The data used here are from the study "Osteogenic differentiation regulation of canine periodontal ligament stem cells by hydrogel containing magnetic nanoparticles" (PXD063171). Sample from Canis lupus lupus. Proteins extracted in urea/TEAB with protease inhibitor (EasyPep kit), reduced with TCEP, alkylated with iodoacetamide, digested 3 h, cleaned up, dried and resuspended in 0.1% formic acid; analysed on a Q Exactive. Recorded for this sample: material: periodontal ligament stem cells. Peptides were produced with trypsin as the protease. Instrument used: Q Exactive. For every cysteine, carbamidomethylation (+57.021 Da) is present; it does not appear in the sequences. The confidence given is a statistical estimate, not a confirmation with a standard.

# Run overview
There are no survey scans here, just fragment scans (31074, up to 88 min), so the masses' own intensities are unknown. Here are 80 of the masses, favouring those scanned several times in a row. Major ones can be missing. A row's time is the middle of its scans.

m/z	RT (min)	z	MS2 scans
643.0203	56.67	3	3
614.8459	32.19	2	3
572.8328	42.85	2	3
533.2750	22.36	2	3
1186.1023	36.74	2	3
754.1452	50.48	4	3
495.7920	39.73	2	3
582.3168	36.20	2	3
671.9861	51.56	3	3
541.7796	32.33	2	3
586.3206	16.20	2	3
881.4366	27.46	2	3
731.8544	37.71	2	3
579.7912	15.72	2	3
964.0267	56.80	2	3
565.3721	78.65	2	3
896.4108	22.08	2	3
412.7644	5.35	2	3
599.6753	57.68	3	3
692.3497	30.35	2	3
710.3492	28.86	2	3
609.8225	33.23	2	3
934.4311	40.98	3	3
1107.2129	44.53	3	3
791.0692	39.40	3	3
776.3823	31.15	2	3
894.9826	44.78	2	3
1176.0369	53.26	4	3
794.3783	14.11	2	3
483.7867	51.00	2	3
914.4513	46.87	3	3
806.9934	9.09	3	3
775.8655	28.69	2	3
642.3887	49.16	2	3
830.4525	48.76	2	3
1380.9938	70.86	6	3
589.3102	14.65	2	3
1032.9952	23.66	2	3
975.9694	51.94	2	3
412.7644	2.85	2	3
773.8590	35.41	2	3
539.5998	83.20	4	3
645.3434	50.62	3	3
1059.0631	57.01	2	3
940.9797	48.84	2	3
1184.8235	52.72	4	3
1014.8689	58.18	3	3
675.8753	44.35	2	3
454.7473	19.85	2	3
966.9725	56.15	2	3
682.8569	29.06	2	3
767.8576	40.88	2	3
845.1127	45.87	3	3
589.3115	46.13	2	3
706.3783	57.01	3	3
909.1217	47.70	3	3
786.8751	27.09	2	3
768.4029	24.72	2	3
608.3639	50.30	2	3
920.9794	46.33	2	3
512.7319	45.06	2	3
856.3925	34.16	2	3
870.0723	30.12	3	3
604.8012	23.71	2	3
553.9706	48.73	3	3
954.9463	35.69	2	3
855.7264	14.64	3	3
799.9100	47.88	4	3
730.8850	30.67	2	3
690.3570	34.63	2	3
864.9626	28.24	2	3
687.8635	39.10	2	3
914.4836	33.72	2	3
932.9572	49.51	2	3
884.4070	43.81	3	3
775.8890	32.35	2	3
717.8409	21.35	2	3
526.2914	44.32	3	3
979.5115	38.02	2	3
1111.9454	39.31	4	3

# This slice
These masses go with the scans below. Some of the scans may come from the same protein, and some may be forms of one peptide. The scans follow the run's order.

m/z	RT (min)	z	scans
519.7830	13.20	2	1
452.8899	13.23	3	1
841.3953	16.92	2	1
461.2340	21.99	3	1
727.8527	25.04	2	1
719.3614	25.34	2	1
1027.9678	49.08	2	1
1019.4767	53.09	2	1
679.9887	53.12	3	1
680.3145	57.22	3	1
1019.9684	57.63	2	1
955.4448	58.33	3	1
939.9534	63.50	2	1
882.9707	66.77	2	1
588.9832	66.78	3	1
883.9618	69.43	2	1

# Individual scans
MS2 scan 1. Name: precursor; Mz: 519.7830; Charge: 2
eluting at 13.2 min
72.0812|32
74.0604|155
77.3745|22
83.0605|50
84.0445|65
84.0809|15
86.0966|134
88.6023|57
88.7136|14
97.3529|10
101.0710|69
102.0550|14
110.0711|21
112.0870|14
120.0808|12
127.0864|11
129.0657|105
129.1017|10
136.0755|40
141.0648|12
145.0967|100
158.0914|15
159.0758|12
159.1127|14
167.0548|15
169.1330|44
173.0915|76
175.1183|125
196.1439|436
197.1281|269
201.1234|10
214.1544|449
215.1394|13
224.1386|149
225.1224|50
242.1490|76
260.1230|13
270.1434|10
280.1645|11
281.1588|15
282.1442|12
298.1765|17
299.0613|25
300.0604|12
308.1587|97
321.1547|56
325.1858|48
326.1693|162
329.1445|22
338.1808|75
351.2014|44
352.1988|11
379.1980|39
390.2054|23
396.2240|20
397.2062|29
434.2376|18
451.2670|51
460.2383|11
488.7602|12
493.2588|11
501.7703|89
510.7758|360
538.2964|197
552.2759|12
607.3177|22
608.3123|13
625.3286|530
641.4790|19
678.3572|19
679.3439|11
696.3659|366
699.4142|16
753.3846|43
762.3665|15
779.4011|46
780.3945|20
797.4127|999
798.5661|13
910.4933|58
Hits: {"QITASSIYR": "secure"}
From: Milk fat globule EGF and factor V/VIII domain containing (A0A8C0PTI4)
Annotated peaks:
y1 +R	175.1183
y2 +Y	338.1808
y3 +I	451.2670
y4 +S	538.2964
y5 +S	625.3286
y6 +A	696.3659
y7 +T	797.4127
y8 +I	910.4933
b2 +QI	242.1490
y1-NH3	158.0914
y2-NH3	321.1547
y3-NH3	434.2376
y5-H2O	607.3177
y6-H2O	678.3572
y6-NH3	679.3439
y7-H2O	779.4011
y7-H2O++	390.2054
b2-H2O	224.1386
b2-NH3	225.1224
b3-H2O	325.1858
b3-NH3	326.1693
b4-H2O	396.2240
b4-NH3	397.2062
a1	101.0710
a2	214.1544
prec-H2O++	510.7758
int. AS-H2O	141.0648
int. TA-CO	145.0967
int. AS	159.0758
int. TA	173.0915
int. IT-H2O	197.1281
int. SI	201.1234
int. IT	215.1394
int. TAS	260.1230
Imm-T	74.0604
Imm-Q-NH3	84.0445
Imm-L/I	86.0966
Imm-R-NH3	112.0870
Imm-Y	136.0755

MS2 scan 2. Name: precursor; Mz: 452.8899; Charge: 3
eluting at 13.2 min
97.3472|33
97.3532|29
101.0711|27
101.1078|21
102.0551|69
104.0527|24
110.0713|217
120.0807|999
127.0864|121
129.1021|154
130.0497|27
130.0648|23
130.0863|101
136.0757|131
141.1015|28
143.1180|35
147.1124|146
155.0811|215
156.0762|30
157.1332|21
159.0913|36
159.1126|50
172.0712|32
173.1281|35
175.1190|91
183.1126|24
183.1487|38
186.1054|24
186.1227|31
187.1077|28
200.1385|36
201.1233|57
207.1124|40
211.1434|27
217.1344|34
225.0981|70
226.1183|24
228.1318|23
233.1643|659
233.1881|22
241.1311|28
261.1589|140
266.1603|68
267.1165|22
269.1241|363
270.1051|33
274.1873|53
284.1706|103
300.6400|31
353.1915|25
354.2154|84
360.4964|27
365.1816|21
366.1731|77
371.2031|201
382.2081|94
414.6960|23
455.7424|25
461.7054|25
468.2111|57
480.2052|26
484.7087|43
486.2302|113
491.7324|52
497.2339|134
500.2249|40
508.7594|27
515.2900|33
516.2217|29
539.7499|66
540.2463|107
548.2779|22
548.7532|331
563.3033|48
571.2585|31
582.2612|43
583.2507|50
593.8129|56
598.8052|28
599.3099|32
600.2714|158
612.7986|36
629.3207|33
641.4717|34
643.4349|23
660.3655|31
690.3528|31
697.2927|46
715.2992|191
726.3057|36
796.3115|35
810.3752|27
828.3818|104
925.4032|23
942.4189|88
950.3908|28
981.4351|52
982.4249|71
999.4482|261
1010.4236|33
Hits: {"IFPGNLDNN(deam)SHK": "secure"}
From: Milk fat globule EGF and factor V/VIII domain containing (A0A8C0PTI4)
Annotated peaks:
y1 +K	147.1124
y2 +H	284.1706
y3 +S	371.2031
y3++	186.1054
y4 +N(deam)	486.2302
y5 +N	600.2714
y5++	300.6400
y6 +D	715.2992
y7 +L	828.3818
y7++	414.6960
y8 +N	942.4189
y9 +G	999.4482
y9++	500.2249
y10++ +P	548.7532
y10+++	366.1731
b2 +IF	261.1589
y1-H2O	129.1021
y1-NH3	130.0863
y2-H2O	266.1603
y3-H2O	353.1915
y5-H2O	582.2612
y5-NH3	583.2507
y6-H2O	697.2927
y7-H2O	810.3752
y8-NH3	925.4032
y9-H2O	981.4351
y9-NH3	982.4249
y10-H2O++	539.7499
a2	233.1643
int. PG-CO	127.0864
int. PG	155.0811
int. GN	172.0712
int. NL-CO	200.1385
int. SH	225.0981
int. NL	228.1318
int. PGN	269.1241
int. PGNL	382.2081
int. PGNLD	497.2339
Imm-K	101.1078
Imm-H	110.0713
Imm-F	120.0807

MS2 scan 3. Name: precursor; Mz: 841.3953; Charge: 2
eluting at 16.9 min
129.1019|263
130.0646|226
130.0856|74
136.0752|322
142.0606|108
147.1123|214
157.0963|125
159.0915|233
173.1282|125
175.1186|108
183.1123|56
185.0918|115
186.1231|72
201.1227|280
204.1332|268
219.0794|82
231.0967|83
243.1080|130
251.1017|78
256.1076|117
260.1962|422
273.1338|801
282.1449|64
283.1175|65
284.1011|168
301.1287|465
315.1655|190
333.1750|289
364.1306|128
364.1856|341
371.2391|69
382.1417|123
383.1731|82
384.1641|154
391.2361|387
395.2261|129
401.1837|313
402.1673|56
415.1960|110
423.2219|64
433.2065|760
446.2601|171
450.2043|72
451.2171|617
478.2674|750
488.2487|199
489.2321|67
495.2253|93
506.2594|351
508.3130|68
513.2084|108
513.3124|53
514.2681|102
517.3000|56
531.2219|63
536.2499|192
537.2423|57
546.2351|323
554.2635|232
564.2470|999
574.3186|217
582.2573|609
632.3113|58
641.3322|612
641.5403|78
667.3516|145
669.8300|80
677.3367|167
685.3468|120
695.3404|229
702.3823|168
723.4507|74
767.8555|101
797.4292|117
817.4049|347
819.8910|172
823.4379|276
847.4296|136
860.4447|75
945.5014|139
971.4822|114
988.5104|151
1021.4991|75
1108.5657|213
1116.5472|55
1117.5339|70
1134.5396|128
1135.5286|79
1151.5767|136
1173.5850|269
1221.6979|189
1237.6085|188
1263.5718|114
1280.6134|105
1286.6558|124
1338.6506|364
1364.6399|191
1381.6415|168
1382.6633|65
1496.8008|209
Hits: {"NWTEYK(carb)DQGAIEGK": "probable"}
From: Milk fat globule EGF and factor V/VIII domain containing (A0A8C0PTI4)
Annotated peaks:
y1 +K	147.1123
y2 +G	204.1332
y3 +E	333.1750
y4 +I	446.2601
y5 +A	517.3000
y6 +G	574.3186
y7 +Q	702.3823
y8 +D	817.4049
y9 +K(carb)	988.5104
y10 +Y	1151.5767
y11 +E	1280.6134
y12 +T	1381.6415
b2 +NW	301.1287
b4 +TE	531.2219
y1-H2O	129.1019
y1-NH3	130.0856
y2-H2O	186.1231
y3-H2O	315.1655
y7-NH3	685.3468
y9-NH3	971.4822
y10-NH3	1134.5396
y11-NH3	1263.5718
y12-NH3	1364.6399
b2-H2O	283.1175
b2-NH3	284.1011
b3-H2O	384.1641
b4-H2O	513.2084
b8-NH3++	546.2351
a2	273.1338
int. K(carb)DQ	415.1960
Imm-Y	136.0752
Imm-W	159.0915

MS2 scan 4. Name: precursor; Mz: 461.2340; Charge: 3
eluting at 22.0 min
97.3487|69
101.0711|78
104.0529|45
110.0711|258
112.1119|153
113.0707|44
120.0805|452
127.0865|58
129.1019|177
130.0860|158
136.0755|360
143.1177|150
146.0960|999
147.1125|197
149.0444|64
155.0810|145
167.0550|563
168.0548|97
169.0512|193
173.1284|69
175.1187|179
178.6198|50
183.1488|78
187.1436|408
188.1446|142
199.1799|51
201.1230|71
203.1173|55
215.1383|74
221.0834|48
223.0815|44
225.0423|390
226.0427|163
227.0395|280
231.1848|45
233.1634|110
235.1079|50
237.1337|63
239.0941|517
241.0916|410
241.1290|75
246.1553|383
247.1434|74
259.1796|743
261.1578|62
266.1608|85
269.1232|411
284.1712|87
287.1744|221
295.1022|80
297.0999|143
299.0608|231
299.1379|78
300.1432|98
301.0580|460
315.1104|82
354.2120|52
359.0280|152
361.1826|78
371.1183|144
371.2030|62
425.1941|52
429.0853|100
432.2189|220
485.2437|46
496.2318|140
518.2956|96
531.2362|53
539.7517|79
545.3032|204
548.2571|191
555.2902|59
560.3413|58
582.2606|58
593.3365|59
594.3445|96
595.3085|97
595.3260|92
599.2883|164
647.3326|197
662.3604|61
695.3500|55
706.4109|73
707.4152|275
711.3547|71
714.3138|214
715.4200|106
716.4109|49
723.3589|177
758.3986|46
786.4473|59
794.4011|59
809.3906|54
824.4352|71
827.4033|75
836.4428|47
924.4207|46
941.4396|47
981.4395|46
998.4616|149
Compared with scan 2, the neutral mass is about 25.03 Da heavier. Recurring here: that scan's y1, y2 and y3.
Hits: {"(+26)-IFPGNLDNNSHK": "probable"}
From: Milk fat globule EGF and factor V/VIII domain containing (A0A8C0PTI4)
Annotated peaks:
y1 +K	147.1125
y2 +H	284.1712
y3 +S	371.2030
y4 +N	485.2437
y5 +N	599.2883
y6 +D	714.3138
y7 +L	827.4033
y8 +N	941.4396
y9 +G	998.4616
y10++ +P	548.2571
b2 +(+26)-IF	287.1744
b5 +PGN	555.2902
y1-H2O	129.1019
y1-NH3	130.0860
y2-H2O	266.1608
y5-NH3	582.2606
y7-H2O	809.3906
y8-NH3	924.4207
y9-NH3	981.4395
y10-NH3++	539.7517
a1	112.1119
a2	259.1796
int. PGN	269.1232
Imm-H	110.0711
Imm-F	120.0805

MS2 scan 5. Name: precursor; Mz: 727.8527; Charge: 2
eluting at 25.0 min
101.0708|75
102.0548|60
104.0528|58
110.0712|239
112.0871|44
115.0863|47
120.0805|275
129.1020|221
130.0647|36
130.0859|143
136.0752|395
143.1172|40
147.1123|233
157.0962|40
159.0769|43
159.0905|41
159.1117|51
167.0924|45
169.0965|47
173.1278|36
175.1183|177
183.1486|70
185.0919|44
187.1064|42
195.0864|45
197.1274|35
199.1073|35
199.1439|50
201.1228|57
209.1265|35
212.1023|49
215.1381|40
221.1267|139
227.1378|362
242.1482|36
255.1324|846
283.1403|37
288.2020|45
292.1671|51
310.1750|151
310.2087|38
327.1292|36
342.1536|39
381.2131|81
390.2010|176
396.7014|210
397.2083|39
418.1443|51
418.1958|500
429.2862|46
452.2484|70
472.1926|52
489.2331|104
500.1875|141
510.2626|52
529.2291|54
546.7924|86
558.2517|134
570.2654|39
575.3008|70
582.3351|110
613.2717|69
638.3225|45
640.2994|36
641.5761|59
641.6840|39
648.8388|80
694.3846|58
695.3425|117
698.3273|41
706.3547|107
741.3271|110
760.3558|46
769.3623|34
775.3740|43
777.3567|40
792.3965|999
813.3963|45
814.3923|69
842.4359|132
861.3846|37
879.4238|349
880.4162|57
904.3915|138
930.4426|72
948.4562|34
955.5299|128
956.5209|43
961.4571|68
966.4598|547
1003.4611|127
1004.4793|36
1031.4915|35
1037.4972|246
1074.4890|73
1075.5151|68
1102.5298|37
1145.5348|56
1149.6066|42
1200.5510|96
Hits: {"(carb)-DFGHIQYVAAYK": "favoured"}
From: Milk fat globule EGF and factor V/VIII domain containing (A0A8C0PTI4), if the peptide is right
Annotated peaks:
y1 +K	147.1123
y2 +Y	310.1750
y3 +A	381.2131
y4 +A	452.2484
y7 +QYV	842.4359
y8 +I	955.5299
y9++ +H	546.7924
y10 +G	1149.6066
y10++	575.3008
y11++ +F	648.8388
b4	500.1875
b5 +I	613.2717
b6 +Q	741.3271
b7 +Y	904.3915
b8 +V	1003.4611
b9 +A	1074.4890
b10 +A	1145.5348
y1-H2O	129.1020
y1-NH3	130.0859
y2-H2O	292.1671
a4	472.1926
int. VAA	242.1482
int. FGH	342.1536
Imm-Q	101.0708
Imm-H	110.0712
Imm-F	120.0805
Imm-Y	136.0752

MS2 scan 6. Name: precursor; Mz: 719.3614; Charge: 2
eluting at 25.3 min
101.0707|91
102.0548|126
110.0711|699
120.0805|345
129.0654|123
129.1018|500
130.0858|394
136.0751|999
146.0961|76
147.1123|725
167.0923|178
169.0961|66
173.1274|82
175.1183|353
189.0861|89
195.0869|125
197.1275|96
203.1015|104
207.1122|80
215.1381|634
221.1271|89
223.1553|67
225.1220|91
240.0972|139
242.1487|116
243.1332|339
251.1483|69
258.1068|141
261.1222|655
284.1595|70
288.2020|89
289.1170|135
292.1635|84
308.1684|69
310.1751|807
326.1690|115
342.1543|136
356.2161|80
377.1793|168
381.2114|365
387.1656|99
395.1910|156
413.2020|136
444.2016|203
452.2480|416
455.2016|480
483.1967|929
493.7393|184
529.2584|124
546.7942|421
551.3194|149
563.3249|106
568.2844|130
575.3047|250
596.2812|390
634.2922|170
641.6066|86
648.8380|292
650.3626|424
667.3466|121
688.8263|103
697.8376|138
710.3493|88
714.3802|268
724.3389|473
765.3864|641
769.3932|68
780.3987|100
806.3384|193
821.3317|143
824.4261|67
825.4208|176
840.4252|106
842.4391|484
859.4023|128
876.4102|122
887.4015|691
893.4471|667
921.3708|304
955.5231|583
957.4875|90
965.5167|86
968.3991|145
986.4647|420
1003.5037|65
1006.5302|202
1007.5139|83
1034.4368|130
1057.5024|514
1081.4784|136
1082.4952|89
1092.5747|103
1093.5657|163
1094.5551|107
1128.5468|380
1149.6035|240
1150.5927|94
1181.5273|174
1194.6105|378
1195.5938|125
Hits: {"(+26)-DFGHIQYVAAYK": "probable"}
From: Milk fat globule EGF and factor V/VIII domain containing (A0A8C0PTI4)
Annotated peaks:
y1 +K	147.1123
y2 +Y	310.1751
y3 +A	381.2114
y4 +A	452.2480
y5 +V	551.3194
y6 +Y	714.3802
y7 +Q	842.4391
y8 +I	955.5231
y9 +H	1092.5747
y9++	546.7942
y10 +G	1149.6035
y10++	575.3047
y11++ +F	648.8380
b2 +(+26)-DF	289.1170
b4 +GH	483.1967
b5 +I	596.2812
b6 +Q	724.3389
b7 +Y	887.4015
b7++	444.2016
b8 +V	986.4647
b8++	493.7393
b9 +A	1057.5024
b9++	529.2584
b10 +A	1128.5468
y1-H2O	129.1018
y1-NH3	130.0858
y2-H2O	292.1635
a2	261.1222
a4	455.2016
a5	568.2844
a7	859.4023
prec-H2O++	710.3493
int. GH-CO	167.0923
int. GH	195.0869
int. HI-CO	223.1553
int. IQ	242.1487
int. HI	251.1483
int. GHI	308.1684
int. FGH	342.1543
Imm-Q	101.0707
Imm-H	110.0711
Imm-F	120.0805
Imm-Y	136.0751

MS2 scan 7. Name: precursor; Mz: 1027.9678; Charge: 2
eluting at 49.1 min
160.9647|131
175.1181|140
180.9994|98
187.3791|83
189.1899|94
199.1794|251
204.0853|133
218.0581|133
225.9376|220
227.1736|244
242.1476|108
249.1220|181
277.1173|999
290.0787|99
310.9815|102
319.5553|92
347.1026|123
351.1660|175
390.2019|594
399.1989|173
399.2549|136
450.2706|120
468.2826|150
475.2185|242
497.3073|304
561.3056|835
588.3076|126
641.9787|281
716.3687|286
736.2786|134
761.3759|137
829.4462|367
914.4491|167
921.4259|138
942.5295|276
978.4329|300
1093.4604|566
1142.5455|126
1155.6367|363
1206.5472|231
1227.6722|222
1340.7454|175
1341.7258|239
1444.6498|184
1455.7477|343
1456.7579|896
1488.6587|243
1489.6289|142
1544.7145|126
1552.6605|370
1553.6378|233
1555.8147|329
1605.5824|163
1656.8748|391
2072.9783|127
Hits: {"FELLGCELN(deam)GCAEPLGM(ox)K": "secure"}
From: Milk fat globule EGF and factor V/VIII domain containing (A0A8C0PTI4)
Annotated peaks:
y3 +GM(ox)K	351.1660
y5 +PL	561.3056
y7 +AE	761.3759
y8 +C	921.4259
y9 +G	978.4329
y10 +N(deam)	1093.4604
y11 +L	1206.5472
y14 +GCE	1552.6605
b2 +FE	277.1173
b3 +L	390.2019
y5-CH4SO	497.3073
y11-CH4SO	1142.5455
a2	249.1220
int. GCE	347.1026

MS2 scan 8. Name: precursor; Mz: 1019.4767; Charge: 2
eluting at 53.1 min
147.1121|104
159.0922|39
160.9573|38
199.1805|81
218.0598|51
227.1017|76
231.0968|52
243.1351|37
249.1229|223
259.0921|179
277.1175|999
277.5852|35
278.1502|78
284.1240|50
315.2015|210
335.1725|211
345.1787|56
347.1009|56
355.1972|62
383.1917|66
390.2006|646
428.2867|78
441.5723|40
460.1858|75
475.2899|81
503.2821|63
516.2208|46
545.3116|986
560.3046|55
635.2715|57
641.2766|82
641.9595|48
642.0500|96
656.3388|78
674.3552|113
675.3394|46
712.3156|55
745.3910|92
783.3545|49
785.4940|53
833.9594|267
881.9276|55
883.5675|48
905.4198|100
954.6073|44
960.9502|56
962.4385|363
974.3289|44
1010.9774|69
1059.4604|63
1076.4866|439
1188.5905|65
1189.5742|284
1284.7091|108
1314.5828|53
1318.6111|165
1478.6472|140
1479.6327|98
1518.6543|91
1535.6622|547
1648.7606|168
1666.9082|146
Compared with scan 7, this peptide measures about 16.98 Da lighter. Recurring here: scan 7's b2 and b3. Shifted by that mass: scan 7's y10 to 1076.4866, y11 to 1189.5742, y14 to 1535.6622.
Hits: {"FELLGCELNGCAEPLGMK": "secure"}
From: Milk fat globule EGF and factor V/VIII domain containing (A0A8C0PTI4)
Annotated peaks:
y1 +K	147.1121
y2 +M	278.1502
y3 +G	335.1725
y5 +PL	545.3116
y6 +E	674.3552
y7 +A	745.3910
y8 +C	905.4198
y9 +G	962.4385
y10 +N	1076.4866
y11 +L	1189.5742
y12 +E	1318.6111
y13 +C	1478.6472
y14 +G	1535.6622
y15 +L	1648.7606
b2 +FE	277.1175
b3 +L	390.2006
b4 +L	503.2821
b5 +G	560.3046
y6-H2O	656.3388
y14-NH3	1518.6543
b9-NH3	1059.4604
a2	249.1229
a4	475.2899
prec-NH3++	1010.9774
int. GC	218.0598
int. EP	227.1017
int. EL	243.1351
int. GCE	347.1009
int. LGCE	460.1858

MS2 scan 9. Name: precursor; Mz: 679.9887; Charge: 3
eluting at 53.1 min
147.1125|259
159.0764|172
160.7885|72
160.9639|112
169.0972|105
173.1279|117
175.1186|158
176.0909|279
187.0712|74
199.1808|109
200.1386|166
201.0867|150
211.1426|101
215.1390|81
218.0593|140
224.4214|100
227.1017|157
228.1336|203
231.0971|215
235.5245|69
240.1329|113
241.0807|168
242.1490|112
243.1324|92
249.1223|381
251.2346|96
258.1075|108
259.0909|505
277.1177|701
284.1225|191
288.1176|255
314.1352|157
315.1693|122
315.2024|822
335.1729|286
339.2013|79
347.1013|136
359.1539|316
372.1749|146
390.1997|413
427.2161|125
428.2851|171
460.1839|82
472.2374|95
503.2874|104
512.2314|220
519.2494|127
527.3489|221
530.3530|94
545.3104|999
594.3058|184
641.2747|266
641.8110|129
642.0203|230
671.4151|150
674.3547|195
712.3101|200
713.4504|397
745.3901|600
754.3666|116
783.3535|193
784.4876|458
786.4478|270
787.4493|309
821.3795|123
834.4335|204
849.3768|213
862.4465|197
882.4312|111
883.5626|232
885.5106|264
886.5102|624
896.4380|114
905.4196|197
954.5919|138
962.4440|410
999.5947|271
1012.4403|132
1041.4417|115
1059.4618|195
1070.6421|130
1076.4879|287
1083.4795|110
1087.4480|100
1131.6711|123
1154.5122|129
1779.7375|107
The same neutral mass as scan 8, in a different charge state and at about the same time. Recurring here: that scan's b4, y1, y3, y5, y6, y7, y8 and y9.
Hits: {"FELLGCELNGCAEPLGMK": "secure"}
From: Milk fat globule EGF and factor V/VIII domain containing (A0A8C0PTI4)
Annotated peaks:
y1 +K	147.1125
y3 +GM	335.1729
y5 +PL	545.3104
y6 +E	674.3547
y7 +A	745.3901
y8 +C	905.4196
y9 +G	962.4440
b2 +FE	277.1177
b3 +L	390.1997
b4 +L	503.2874
b7 +GCE	849.3768
b9 +LN	1076.4879
b9-NH3	1059.4618
a2	249.1223
a7	821.3795
int. GCE	347.1013
int. LGCE	460.1839
Further peaks fit a co-eluting peptide: TGEAIVDAALGALR/2 at m/z 678.88, with b2 159.0764, y1 175.1186, b3 288.1176, b4 359.1539, b5 472.2374, y7 671.4151, y8 786.4478, y9 885.5106

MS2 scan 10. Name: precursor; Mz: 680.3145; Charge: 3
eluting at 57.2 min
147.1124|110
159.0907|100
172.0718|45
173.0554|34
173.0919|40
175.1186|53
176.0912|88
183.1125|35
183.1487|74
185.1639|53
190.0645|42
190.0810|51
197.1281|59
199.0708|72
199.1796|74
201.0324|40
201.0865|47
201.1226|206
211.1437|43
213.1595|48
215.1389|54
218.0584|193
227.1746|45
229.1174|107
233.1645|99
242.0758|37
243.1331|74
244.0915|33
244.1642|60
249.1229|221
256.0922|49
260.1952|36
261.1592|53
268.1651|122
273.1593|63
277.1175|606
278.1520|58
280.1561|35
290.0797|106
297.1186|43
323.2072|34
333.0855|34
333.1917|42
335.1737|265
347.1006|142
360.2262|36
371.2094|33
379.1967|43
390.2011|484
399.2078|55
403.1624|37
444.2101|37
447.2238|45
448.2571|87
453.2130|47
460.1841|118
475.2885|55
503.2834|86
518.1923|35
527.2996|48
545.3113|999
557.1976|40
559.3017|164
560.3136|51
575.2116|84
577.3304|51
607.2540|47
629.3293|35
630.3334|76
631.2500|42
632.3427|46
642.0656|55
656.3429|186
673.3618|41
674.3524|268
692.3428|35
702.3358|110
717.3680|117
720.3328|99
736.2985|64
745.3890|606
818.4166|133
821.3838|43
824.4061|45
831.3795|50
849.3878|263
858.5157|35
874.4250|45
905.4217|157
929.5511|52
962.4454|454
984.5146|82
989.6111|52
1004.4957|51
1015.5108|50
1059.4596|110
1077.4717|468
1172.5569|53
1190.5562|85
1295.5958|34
Compared with scan 9, the neutral mass is about 0.98 Da heavier. Recurring here: scan 9's b7, y1, y3, y5, y6, y7, y8 and y9.
Hits: {"FELLGCELN(deam)GCAEPLGMK": "probable"}
From: Milk fat globule EGF and factor V/VIII domain containing (A0A8C0PTI4)
Annotated peaks:
y1 +K	147.1124
y2 +M	278.1520
y3 +G	335.1737
y4 +L	448.2571
y5 +P	545.3113
y5++	273.1593
y6 +E	674.3524
y7 +A	745.3890
y8 +C	905.4217
y8++	453.2130
y9 +G	962.4454
y11 +LN(deam)	1190.5562
b2 +FE	277.1175
b3 +L	390.2011
b4 +L	503.2834
b5 +G	560.3136
b6 +C	720.3328
b7 +E	849.3878
y6-H2O	656.3429
y8-H2O++	444.2101
y10-H2O	1059.4596
y11-H2O	1172.5569
b6-H2O	702.3358
b7-H2O	831.3795
a2	249.1229
a4	475.2885
a6	692.3428
a7	821.3838
int. N(deam)G	173.0554
int. AE-CO	173.0919
int. PL-CO	183.1487
int. GC-CO	190.0645
int. LL-CO	199.1796
int. AE	201.0865
int. LN(deam)-CO	201.1226
int. PL	211.1437
int. EL-CO	215.1389
int. GC	218.0584
int. LL	227.1746
int. LN(deam)	229.1174
int. EL	243.1331
int. PLG	268.1651
int. CE	290.0797
int. N(deam)GC	333.0855
int. GCE	347.1006
int. PLGM	399.2078
int. CEL	403.1624
int. LGCE	460.1841
int. CELN(deam)	518.1923

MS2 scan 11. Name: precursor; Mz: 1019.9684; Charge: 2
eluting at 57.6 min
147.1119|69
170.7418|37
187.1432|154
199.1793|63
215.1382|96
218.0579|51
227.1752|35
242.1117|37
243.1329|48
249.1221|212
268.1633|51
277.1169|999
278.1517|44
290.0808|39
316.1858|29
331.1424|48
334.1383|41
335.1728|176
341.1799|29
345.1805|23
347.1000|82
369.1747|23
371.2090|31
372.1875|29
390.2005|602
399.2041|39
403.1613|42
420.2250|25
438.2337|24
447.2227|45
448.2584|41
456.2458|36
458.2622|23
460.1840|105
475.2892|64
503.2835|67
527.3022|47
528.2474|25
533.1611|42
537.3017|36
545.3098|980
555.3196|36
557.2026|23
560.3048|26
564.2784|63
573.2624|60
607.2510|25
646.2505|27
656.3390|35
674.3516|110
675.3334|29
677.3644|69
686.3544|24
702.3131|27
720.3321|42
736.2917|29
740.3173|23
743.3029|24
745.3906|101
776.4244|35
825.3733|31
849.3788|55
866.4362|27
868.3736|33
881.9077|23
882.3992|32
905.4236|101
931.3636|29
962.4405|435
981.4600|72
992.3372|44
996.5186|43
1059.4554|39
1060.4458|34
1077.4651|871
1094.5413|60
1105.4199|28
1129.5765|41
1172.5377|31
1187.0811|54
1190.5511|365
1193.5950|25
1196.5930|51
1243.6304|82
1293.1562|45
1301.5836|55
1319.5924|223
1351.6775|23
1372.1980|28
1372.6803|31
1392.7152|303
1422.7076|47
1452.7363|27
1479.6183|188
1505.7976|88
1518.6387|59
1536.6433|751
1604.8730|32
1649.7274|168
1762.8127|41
The same neutral mass as scan 10, at another charge and at about the same time. Recurring here: that scan's y3, y4, y5, y6, y7, y8, y9 and y11.
Hits: {"FELLGCELN(deam)GCAEPLGMK": "secure"}
From: Milk fat globule EGF and factor V/VIII domain containing (A0A8C0PTI4)
Annotated peaks:
y1 +K	147.1119
y2 +M	278.1517
y3 +G	335.1728
y4 +L	448.2584
y5 +P	545.3098
y6 +E	674.3516
y7 +A	745.3906
y8 +C	905.4236
y9 +G	962.4405
y10 +N(deam)	1077.4651
y11 +L	1190.5511
y12 +E	1319.5924
y13 +C	1479.6183
y13++	740.3173
y14 +G	1536.6433
y15 +L	1649.7274
y15++	825.3733
y16 +L	1762.8127
y16++	881.9077
b2 +FE	277.1169
b3 +L	390.2005
b4 +L	503.2835
b5 +G	560.3048
b6 +C	720.3321
b7 +E	849.3788
y6-H2O	656.3390
y10-H2O	1059.4554
y11-H2O	1172.5377
y12-H2O	1301.5836
y14-H2O	1518.6387
b3-H2O	372.1875
a2	249.1221
a4	475.2892
int. LL-CO	199.1793
int. EL-CO	215.1382
int. GC	218.0579
int. LL	227.1752
int. EL	243.1329
int. PLG	268.1633
int. CE	290.0808
int. LGC	331.1424
int. GCE	347.1000
int. PLGM	399.2041
int. CEL	403.1613
int. LGCE	460.1840

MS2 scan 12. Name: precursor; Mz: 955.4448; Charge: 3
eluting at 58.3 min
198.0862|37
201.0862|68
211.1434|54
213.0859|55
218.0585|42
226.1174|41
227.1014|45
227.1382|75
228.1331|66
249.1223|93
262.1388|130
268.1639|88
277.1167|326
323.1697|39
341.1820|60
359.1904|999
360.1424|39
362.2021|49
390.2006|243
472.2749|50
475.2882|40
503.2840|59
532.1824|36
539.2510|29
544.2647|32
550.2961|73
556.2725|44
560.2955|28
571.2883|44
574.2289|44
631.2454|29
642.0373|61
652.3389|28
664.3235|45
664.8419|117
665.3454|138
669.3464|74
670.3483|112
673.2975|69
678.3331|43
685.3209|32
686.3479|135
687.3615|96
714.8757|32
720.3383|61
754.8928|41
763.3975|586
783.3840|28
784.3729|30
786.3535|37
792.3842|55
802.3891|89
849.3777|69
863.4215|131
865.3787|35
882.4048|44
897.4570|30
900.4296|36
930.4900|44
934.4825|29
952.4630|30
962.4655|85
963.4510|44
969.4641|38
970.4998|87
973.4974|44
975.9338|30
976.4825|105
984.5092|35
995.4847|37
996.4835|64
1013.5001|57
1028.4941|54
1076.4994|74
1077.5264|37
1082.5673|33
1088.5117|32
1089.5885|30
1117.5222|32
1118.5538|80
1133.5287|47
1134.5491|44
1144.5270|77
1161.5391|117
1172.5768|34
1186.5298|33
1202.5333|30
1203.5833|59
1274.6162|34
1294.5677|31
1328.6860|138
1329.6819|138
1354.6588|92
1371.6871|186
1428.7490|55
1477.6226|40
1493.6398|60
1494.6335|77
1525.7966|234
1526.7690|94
Compared with scan 9, the neutral mass is about 826.37 Da heavier. The peaks in common include scan 9's b2, b3, b4, b7 and b9. Moved by the same mass: that scan's y1 to 973.4974 (y8 here), y3 to 1161.5391 (y10 here), y5 to 1371.6871 (y12 here).
Hits: {"FELLGCELNGCAEPLGMK(carb)DNTIPDK": "probable"}
From: Milk fat globule EGF and factor V/VIII domain containing (A0A8C0PTI4)
Annotated peaks:
y2 +DK	262.1388
y3 +P	359.1904
y4 +I	472.2749
y6 +NT	687.3615
y7 +D	802.3891
y8 +K(carb)	973.4974
y10 +GM	1161.5391
y12 +PL	1371.6871
y12++	686.3479
b2 +FE	277.1167
b3 +L	390.2006
b4 +L	503.2840
b6 +GC	720.3383
b7 +E	849.3777
b8 +L	962.4655
b9 +N	1076.4994
b10 +G	1133.5287
b13 +CAE	1493.6398
y3-H2O	341.1820
y6-H2O	669.3464
y7-H2O	784.3729
y10-NH3	1144.5270
y12-NH3	1354.6588
a2	249.1223
a3	362.2021
a4	475.2882
int. AE	201.0862
int. PL	211.1434
int. PD	213.0859
int. GC	218.0585
int. EP	227.1014
int. LN	228.1331
int. PLG	268.1639
b13 13C	1494.6335

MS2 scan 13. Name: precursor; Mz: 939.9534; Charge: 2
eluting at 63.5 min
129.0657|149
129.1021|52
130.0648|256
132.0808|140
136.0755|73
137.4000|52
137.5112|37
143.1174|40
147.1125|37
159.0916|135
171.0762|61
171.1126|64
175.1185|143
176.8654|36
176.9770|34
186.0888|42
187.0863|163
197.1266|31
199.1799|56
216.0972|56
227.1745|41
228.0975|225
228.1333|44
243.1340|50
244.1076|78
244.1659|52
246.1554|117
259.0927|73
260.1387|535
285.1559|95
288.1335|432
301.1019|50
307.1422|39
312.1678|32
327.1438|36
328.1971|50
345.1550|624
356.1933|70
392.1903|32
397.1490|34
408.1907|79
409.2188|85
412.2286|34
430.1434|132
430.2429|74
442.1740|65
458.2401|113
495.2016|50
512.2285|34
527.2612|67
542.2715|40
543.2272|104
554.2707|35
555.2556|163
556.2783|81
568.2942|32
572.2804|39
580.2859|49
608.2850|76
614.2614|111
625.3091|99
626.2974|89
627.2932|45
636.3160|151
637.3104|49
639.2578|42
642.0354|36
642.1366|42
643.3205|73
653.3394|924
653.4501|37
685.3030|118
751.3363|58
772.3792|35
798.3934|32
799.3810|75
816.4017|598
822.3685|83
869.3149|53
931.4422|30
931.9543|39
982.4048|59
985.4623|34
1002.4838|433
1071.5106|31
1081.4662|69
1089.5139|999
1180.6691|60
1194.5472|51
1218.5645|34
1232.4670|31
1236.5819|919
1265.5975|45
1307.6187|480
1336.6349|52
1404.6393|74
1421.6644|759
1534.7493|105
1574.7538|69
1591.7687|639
Hits: {"TWGLNAFSWYPFYAR": "secure"}
From: Milk fat globule EGF and factor V/VIII domain containing (A0A8C0PTI4)
Annotated peaks:
y1 +R	175.1185
y2 +A	246.1554
y3 +Y	409.2188
y5 +PF	653.3394
y6 +Y	816.4017
y7 +W	1002.4838
y8 +S	1089.5139
y9 +F	1236.5819
y10 +A	1307.6187
y11 +N	1421.6644
y12 +L	1534.7493
y13 +G	1591.7687
b2 +TW	288.1335
b3 +G	345.1550
b4 +L	458.2401
b5 +N	572.2804
b6 +A	643.3205
y3-NH3	392.1903
y5-NH3	636.3160
y6-NH3	799.3810
y7-NH3	985.4623
y8-H2O	1071.5106
y9-H2O	1218.5645
y11-NH3	1404.6393
y13-NH3	1574.7538
b3-H2O	327.1438
b5-H2O	554.2707
b5-NH3	555.2556
b6-H2O	625.3091
b6-NH3	626.2974
b7-H2O	772.3792
a2	260.1387
a4	430.2429
prec-NH3++	931.4422
int. GL-CO	143.1174
int. GL	171.1126
int. NA	186.0888
int. LN	228.1333
int. WG	244.1076
int. GLN	285.1559
int. GLNA	356.1933
int. YPF	408.1907
Imm-Y	136.0755
Imm-W	159.0916

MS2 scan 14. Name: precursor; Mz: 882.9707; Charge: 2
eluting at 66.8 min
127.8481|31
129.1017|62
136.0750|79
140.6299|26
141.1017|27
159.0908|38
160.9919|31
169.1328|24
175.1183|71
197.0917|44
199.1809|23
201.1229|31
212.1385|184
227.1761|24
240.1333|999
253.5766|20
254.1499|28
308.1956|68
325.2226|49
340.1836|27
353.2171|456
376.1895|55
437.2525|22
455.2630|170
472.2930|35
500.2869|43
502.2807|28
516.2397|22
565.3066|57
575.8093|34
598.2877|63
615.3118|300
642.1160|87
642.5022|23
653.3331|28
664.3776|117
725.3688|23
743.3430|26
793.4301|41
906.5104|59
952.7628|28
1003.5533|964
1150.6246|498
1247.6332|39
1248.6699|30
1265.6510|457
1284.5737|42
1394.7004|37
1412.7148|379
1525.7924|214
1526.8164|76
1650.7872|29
Hits: {"(+26)-VNLFDFPLEVQYVR": "probable"}
From: Milk fat globule EGF and factor V/VIII domain containing (A0A8C0PTI4)
Annotated peaks:
y1 +R	175.1183
y3 +YV	437.2525
y4 +Q	565.3066
y5 +V	664.3776
y7 +LE	906.5104
y8 +P	1003.5533
y8++	502.2807
y9 +F	1150.6246
y9++	575.8093
y10 +D	1265.6510
y11 +F	1412.7148
y12 +L	1525.7924
b2 +(+26)-VN	240.1333
b3 +L	353.2171
b4 +F	500.2869
b5 +D	615.3118
y10-H2O	1247.6332
y11-H2O	1394.7004
b5-NH3	598.2877
a2	212.1385
a3	325.2226
a4	472.2930
int. PLE	340.1836
Imm-Y	136.0750

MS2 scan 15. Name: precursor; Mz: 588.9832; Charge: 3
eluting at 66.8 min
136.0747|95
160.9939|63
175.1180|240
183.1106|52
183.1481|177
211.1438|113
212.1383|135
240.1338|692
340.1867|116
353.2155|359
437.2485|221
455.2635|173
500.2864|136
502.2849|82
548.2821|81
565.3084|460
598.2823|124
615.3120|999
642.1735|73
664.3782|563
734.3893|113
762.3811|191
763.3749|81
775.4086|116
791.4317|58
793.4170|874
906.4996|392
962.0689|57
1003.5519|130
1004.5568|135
The same neutral mass as scan 14, at another charge and at about the same time. Recurring here: scan 14's b5, y1, y3, y4, y5, y7, y8 and y8++.
Hits: {"(+26)-VNLFDFPLEVQYVR": "probable"}
From: Milk fat globule EGF and factor V/VIII domain containing (A0A8C0PTI4)
Annotated peaks:
y1 +R	175.1180
y3 +YV	437.2485
y4 +Q	565.3084
y5 +V	664.3782
y6 +E	793.4170
y7 +L	906.4996
y8 +P	1003.5519
y8++	502.2849
b2 +(+26)-VN	240.1338
b3 +L	353.2155
b4 +F	500.2864
b5 +D	615.3120
b6 +F	762.3811
y4-NH3	548.2821
y6-H2O	775.4086
b5-NH3	598.2823
a2	212.1383
a6	734.3893
int. PL-CO	183.1481
int. PL	211.1438
int. PLE	340.1867
Imm-Y	136.0747
y8 13C	1004.5568

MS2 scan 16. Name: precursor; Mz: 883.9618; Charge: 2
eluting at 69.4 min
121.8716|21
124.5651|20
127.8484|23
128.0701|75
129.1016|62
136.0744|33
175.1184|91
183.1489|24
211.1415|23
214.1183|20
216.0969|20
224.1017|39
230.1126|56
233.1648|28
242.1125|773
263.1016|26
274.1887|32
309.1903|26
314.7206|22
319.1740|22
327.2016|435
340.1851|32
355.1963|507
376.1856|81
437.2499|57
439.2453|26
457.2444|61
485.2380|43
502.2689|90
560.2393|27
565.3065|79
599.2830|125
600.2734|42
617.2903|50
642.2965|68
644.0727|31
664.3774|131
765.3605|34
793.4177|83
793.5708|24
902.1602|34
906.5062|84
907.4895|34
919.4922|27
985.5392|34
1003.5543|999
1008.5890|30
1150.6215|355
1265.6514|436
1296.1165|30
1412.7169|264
Against scan 15, this peptide measures about 1.98 Da heavier. The peaks in common include that scan's y1, y3, y4, y5, y6, y7 and y8. Shifted by that mass: that scan's b2 to 242.1125, b3 to 355.1963, b4 to 502.2689, b5 to 617.2903.
Hits: {"(fo)-VNLFDFPLEVQYVR": "probable"}
From: Milk fat globule EGF and factor V/VIII domain containing (A0A8C0PTI4)
Annotated peaks:
y1 +R	175.1184
y2 +V	274.1887
y3 +Y	437.2499
y4 +Q	565.3065
y5 +V	664.3774
y6 +E	793.4177
y7 +L	906.5062
y8 +P	1003.5543
y9 +F	1150.6215
y10 +D	1265.6514
y11 +F	1412.7169
b1 +(fo)-V	128.0701
b2 +N	242.1125
b3 +L	355.1963
b4 +F	502.2689
b5 +D	617.2903
y8-H2O	985.5392
b2-H2O	224.1017
b4-NH3	485.2380
b5-H2O	599.2830
a2	214.1183
a3	327.2016
int. PL-CO	183.1489
int. PL	211.1415
int. FD	263.1016
int. PLE	340.1851
int. LFD	376.1856
Imm-Y	136.0744

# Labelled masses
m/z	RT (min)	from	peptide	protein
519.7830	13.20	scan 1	QITASSIYR	Milk fat globule EGF and factor V/VIII domain containing (A0A8C0PTI4)
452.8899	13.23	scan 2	IFPGNLDNN(deam)SHK	Milk fat globule EGF and factor V/VIII domain containing (A0A8C0PTI4)
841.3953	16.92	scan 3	NWTEYK(carb)DQGAIEGK	Milk fat globule EGF and factor V/VIII domain containing (A0A8C0PTI4)
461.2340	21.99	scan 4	(+26)-IFPGNLDNNSHK	Milk fat globule EGF and factor V/VIII domain containing (A0A8C0PTI4)
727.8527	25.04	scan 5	(carb)-DFGHIQYVAAYK (uncertain)	Milk fat globule EGF and factor V/VIII domain containing (A0A8C0PTI4), if the peptide is right
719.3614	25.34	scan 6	(+26)-DFGHIQYVAAYK	Milk fat globule EGF and factor V/VIII domain containing (A0A8C0PTI4)
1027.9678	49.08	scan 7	FELLGCELN(deam)GCAEPLGM(ox)K	Milk fat globule EGF and factor V/VIII domain containing (A0A8C0PTI4)
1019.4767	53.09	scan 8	FELLGCELNGCAEPLGMK	Milk fat globule EGF and factor V/VIII domain containing (A0A8C0PTI4)
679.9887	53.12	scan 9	FELLGCELNGCAEPLGMK	Milk fat globule EGF and factor V/VIII domain containing (A0A8C0PTI4)
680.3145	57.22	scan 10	FELLGCELN(deam)GCAEPLGMK	Milk fat globule EGF and factor V/VIII domain containing (A0A8C0PTI4)
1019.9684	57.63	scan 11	FELLGCELN(deam)GCAEPLGMK	Milk fat globule EGF and factor V/VIII domain containing (A0A8C0PTI4)
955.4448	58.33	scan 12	FELLGCELNGCAEPLGMK(carb)DNTIPDK	Milk fat globule EGF and factor V/VIII domain containing (A0A8C0PTI4)
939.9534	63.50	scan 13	TWGLNAFSWYPFYAR	Milk fat globule EGF and factor V/VIII domain containing (A0A8C0PTI4)
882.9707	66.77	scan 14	(+26)-VNLFDFPLEVQYVR	Milk fat globule EGF and factor V/VIII domain containing (A0A8C0PTI4)
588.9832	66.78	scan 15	(+26)-VNLFDFPLEVQYVR	Milk fat globule EGF and factor V/VIII domain containing (A0A8C0PTI4)
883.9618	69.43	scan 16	(fo)-VNLFDFPLEVQYVR	Milk fat globule EGF and factor V/VIII domain containing (A0A8C0PTI4)

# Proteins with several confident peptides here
- Scans 1, 2, 3, 4, 6, 7, 8, 9, 10, 11, 12, 13, 14, 15 and 16: 8 peptides of Milk fat globule EGF and factor V/VIII domain containing (A0A8C0PTI4). These scans cover residues 223-236, 250-298, 339-350 and 359-384 of its 417 residues. Scan 5 may belong here too.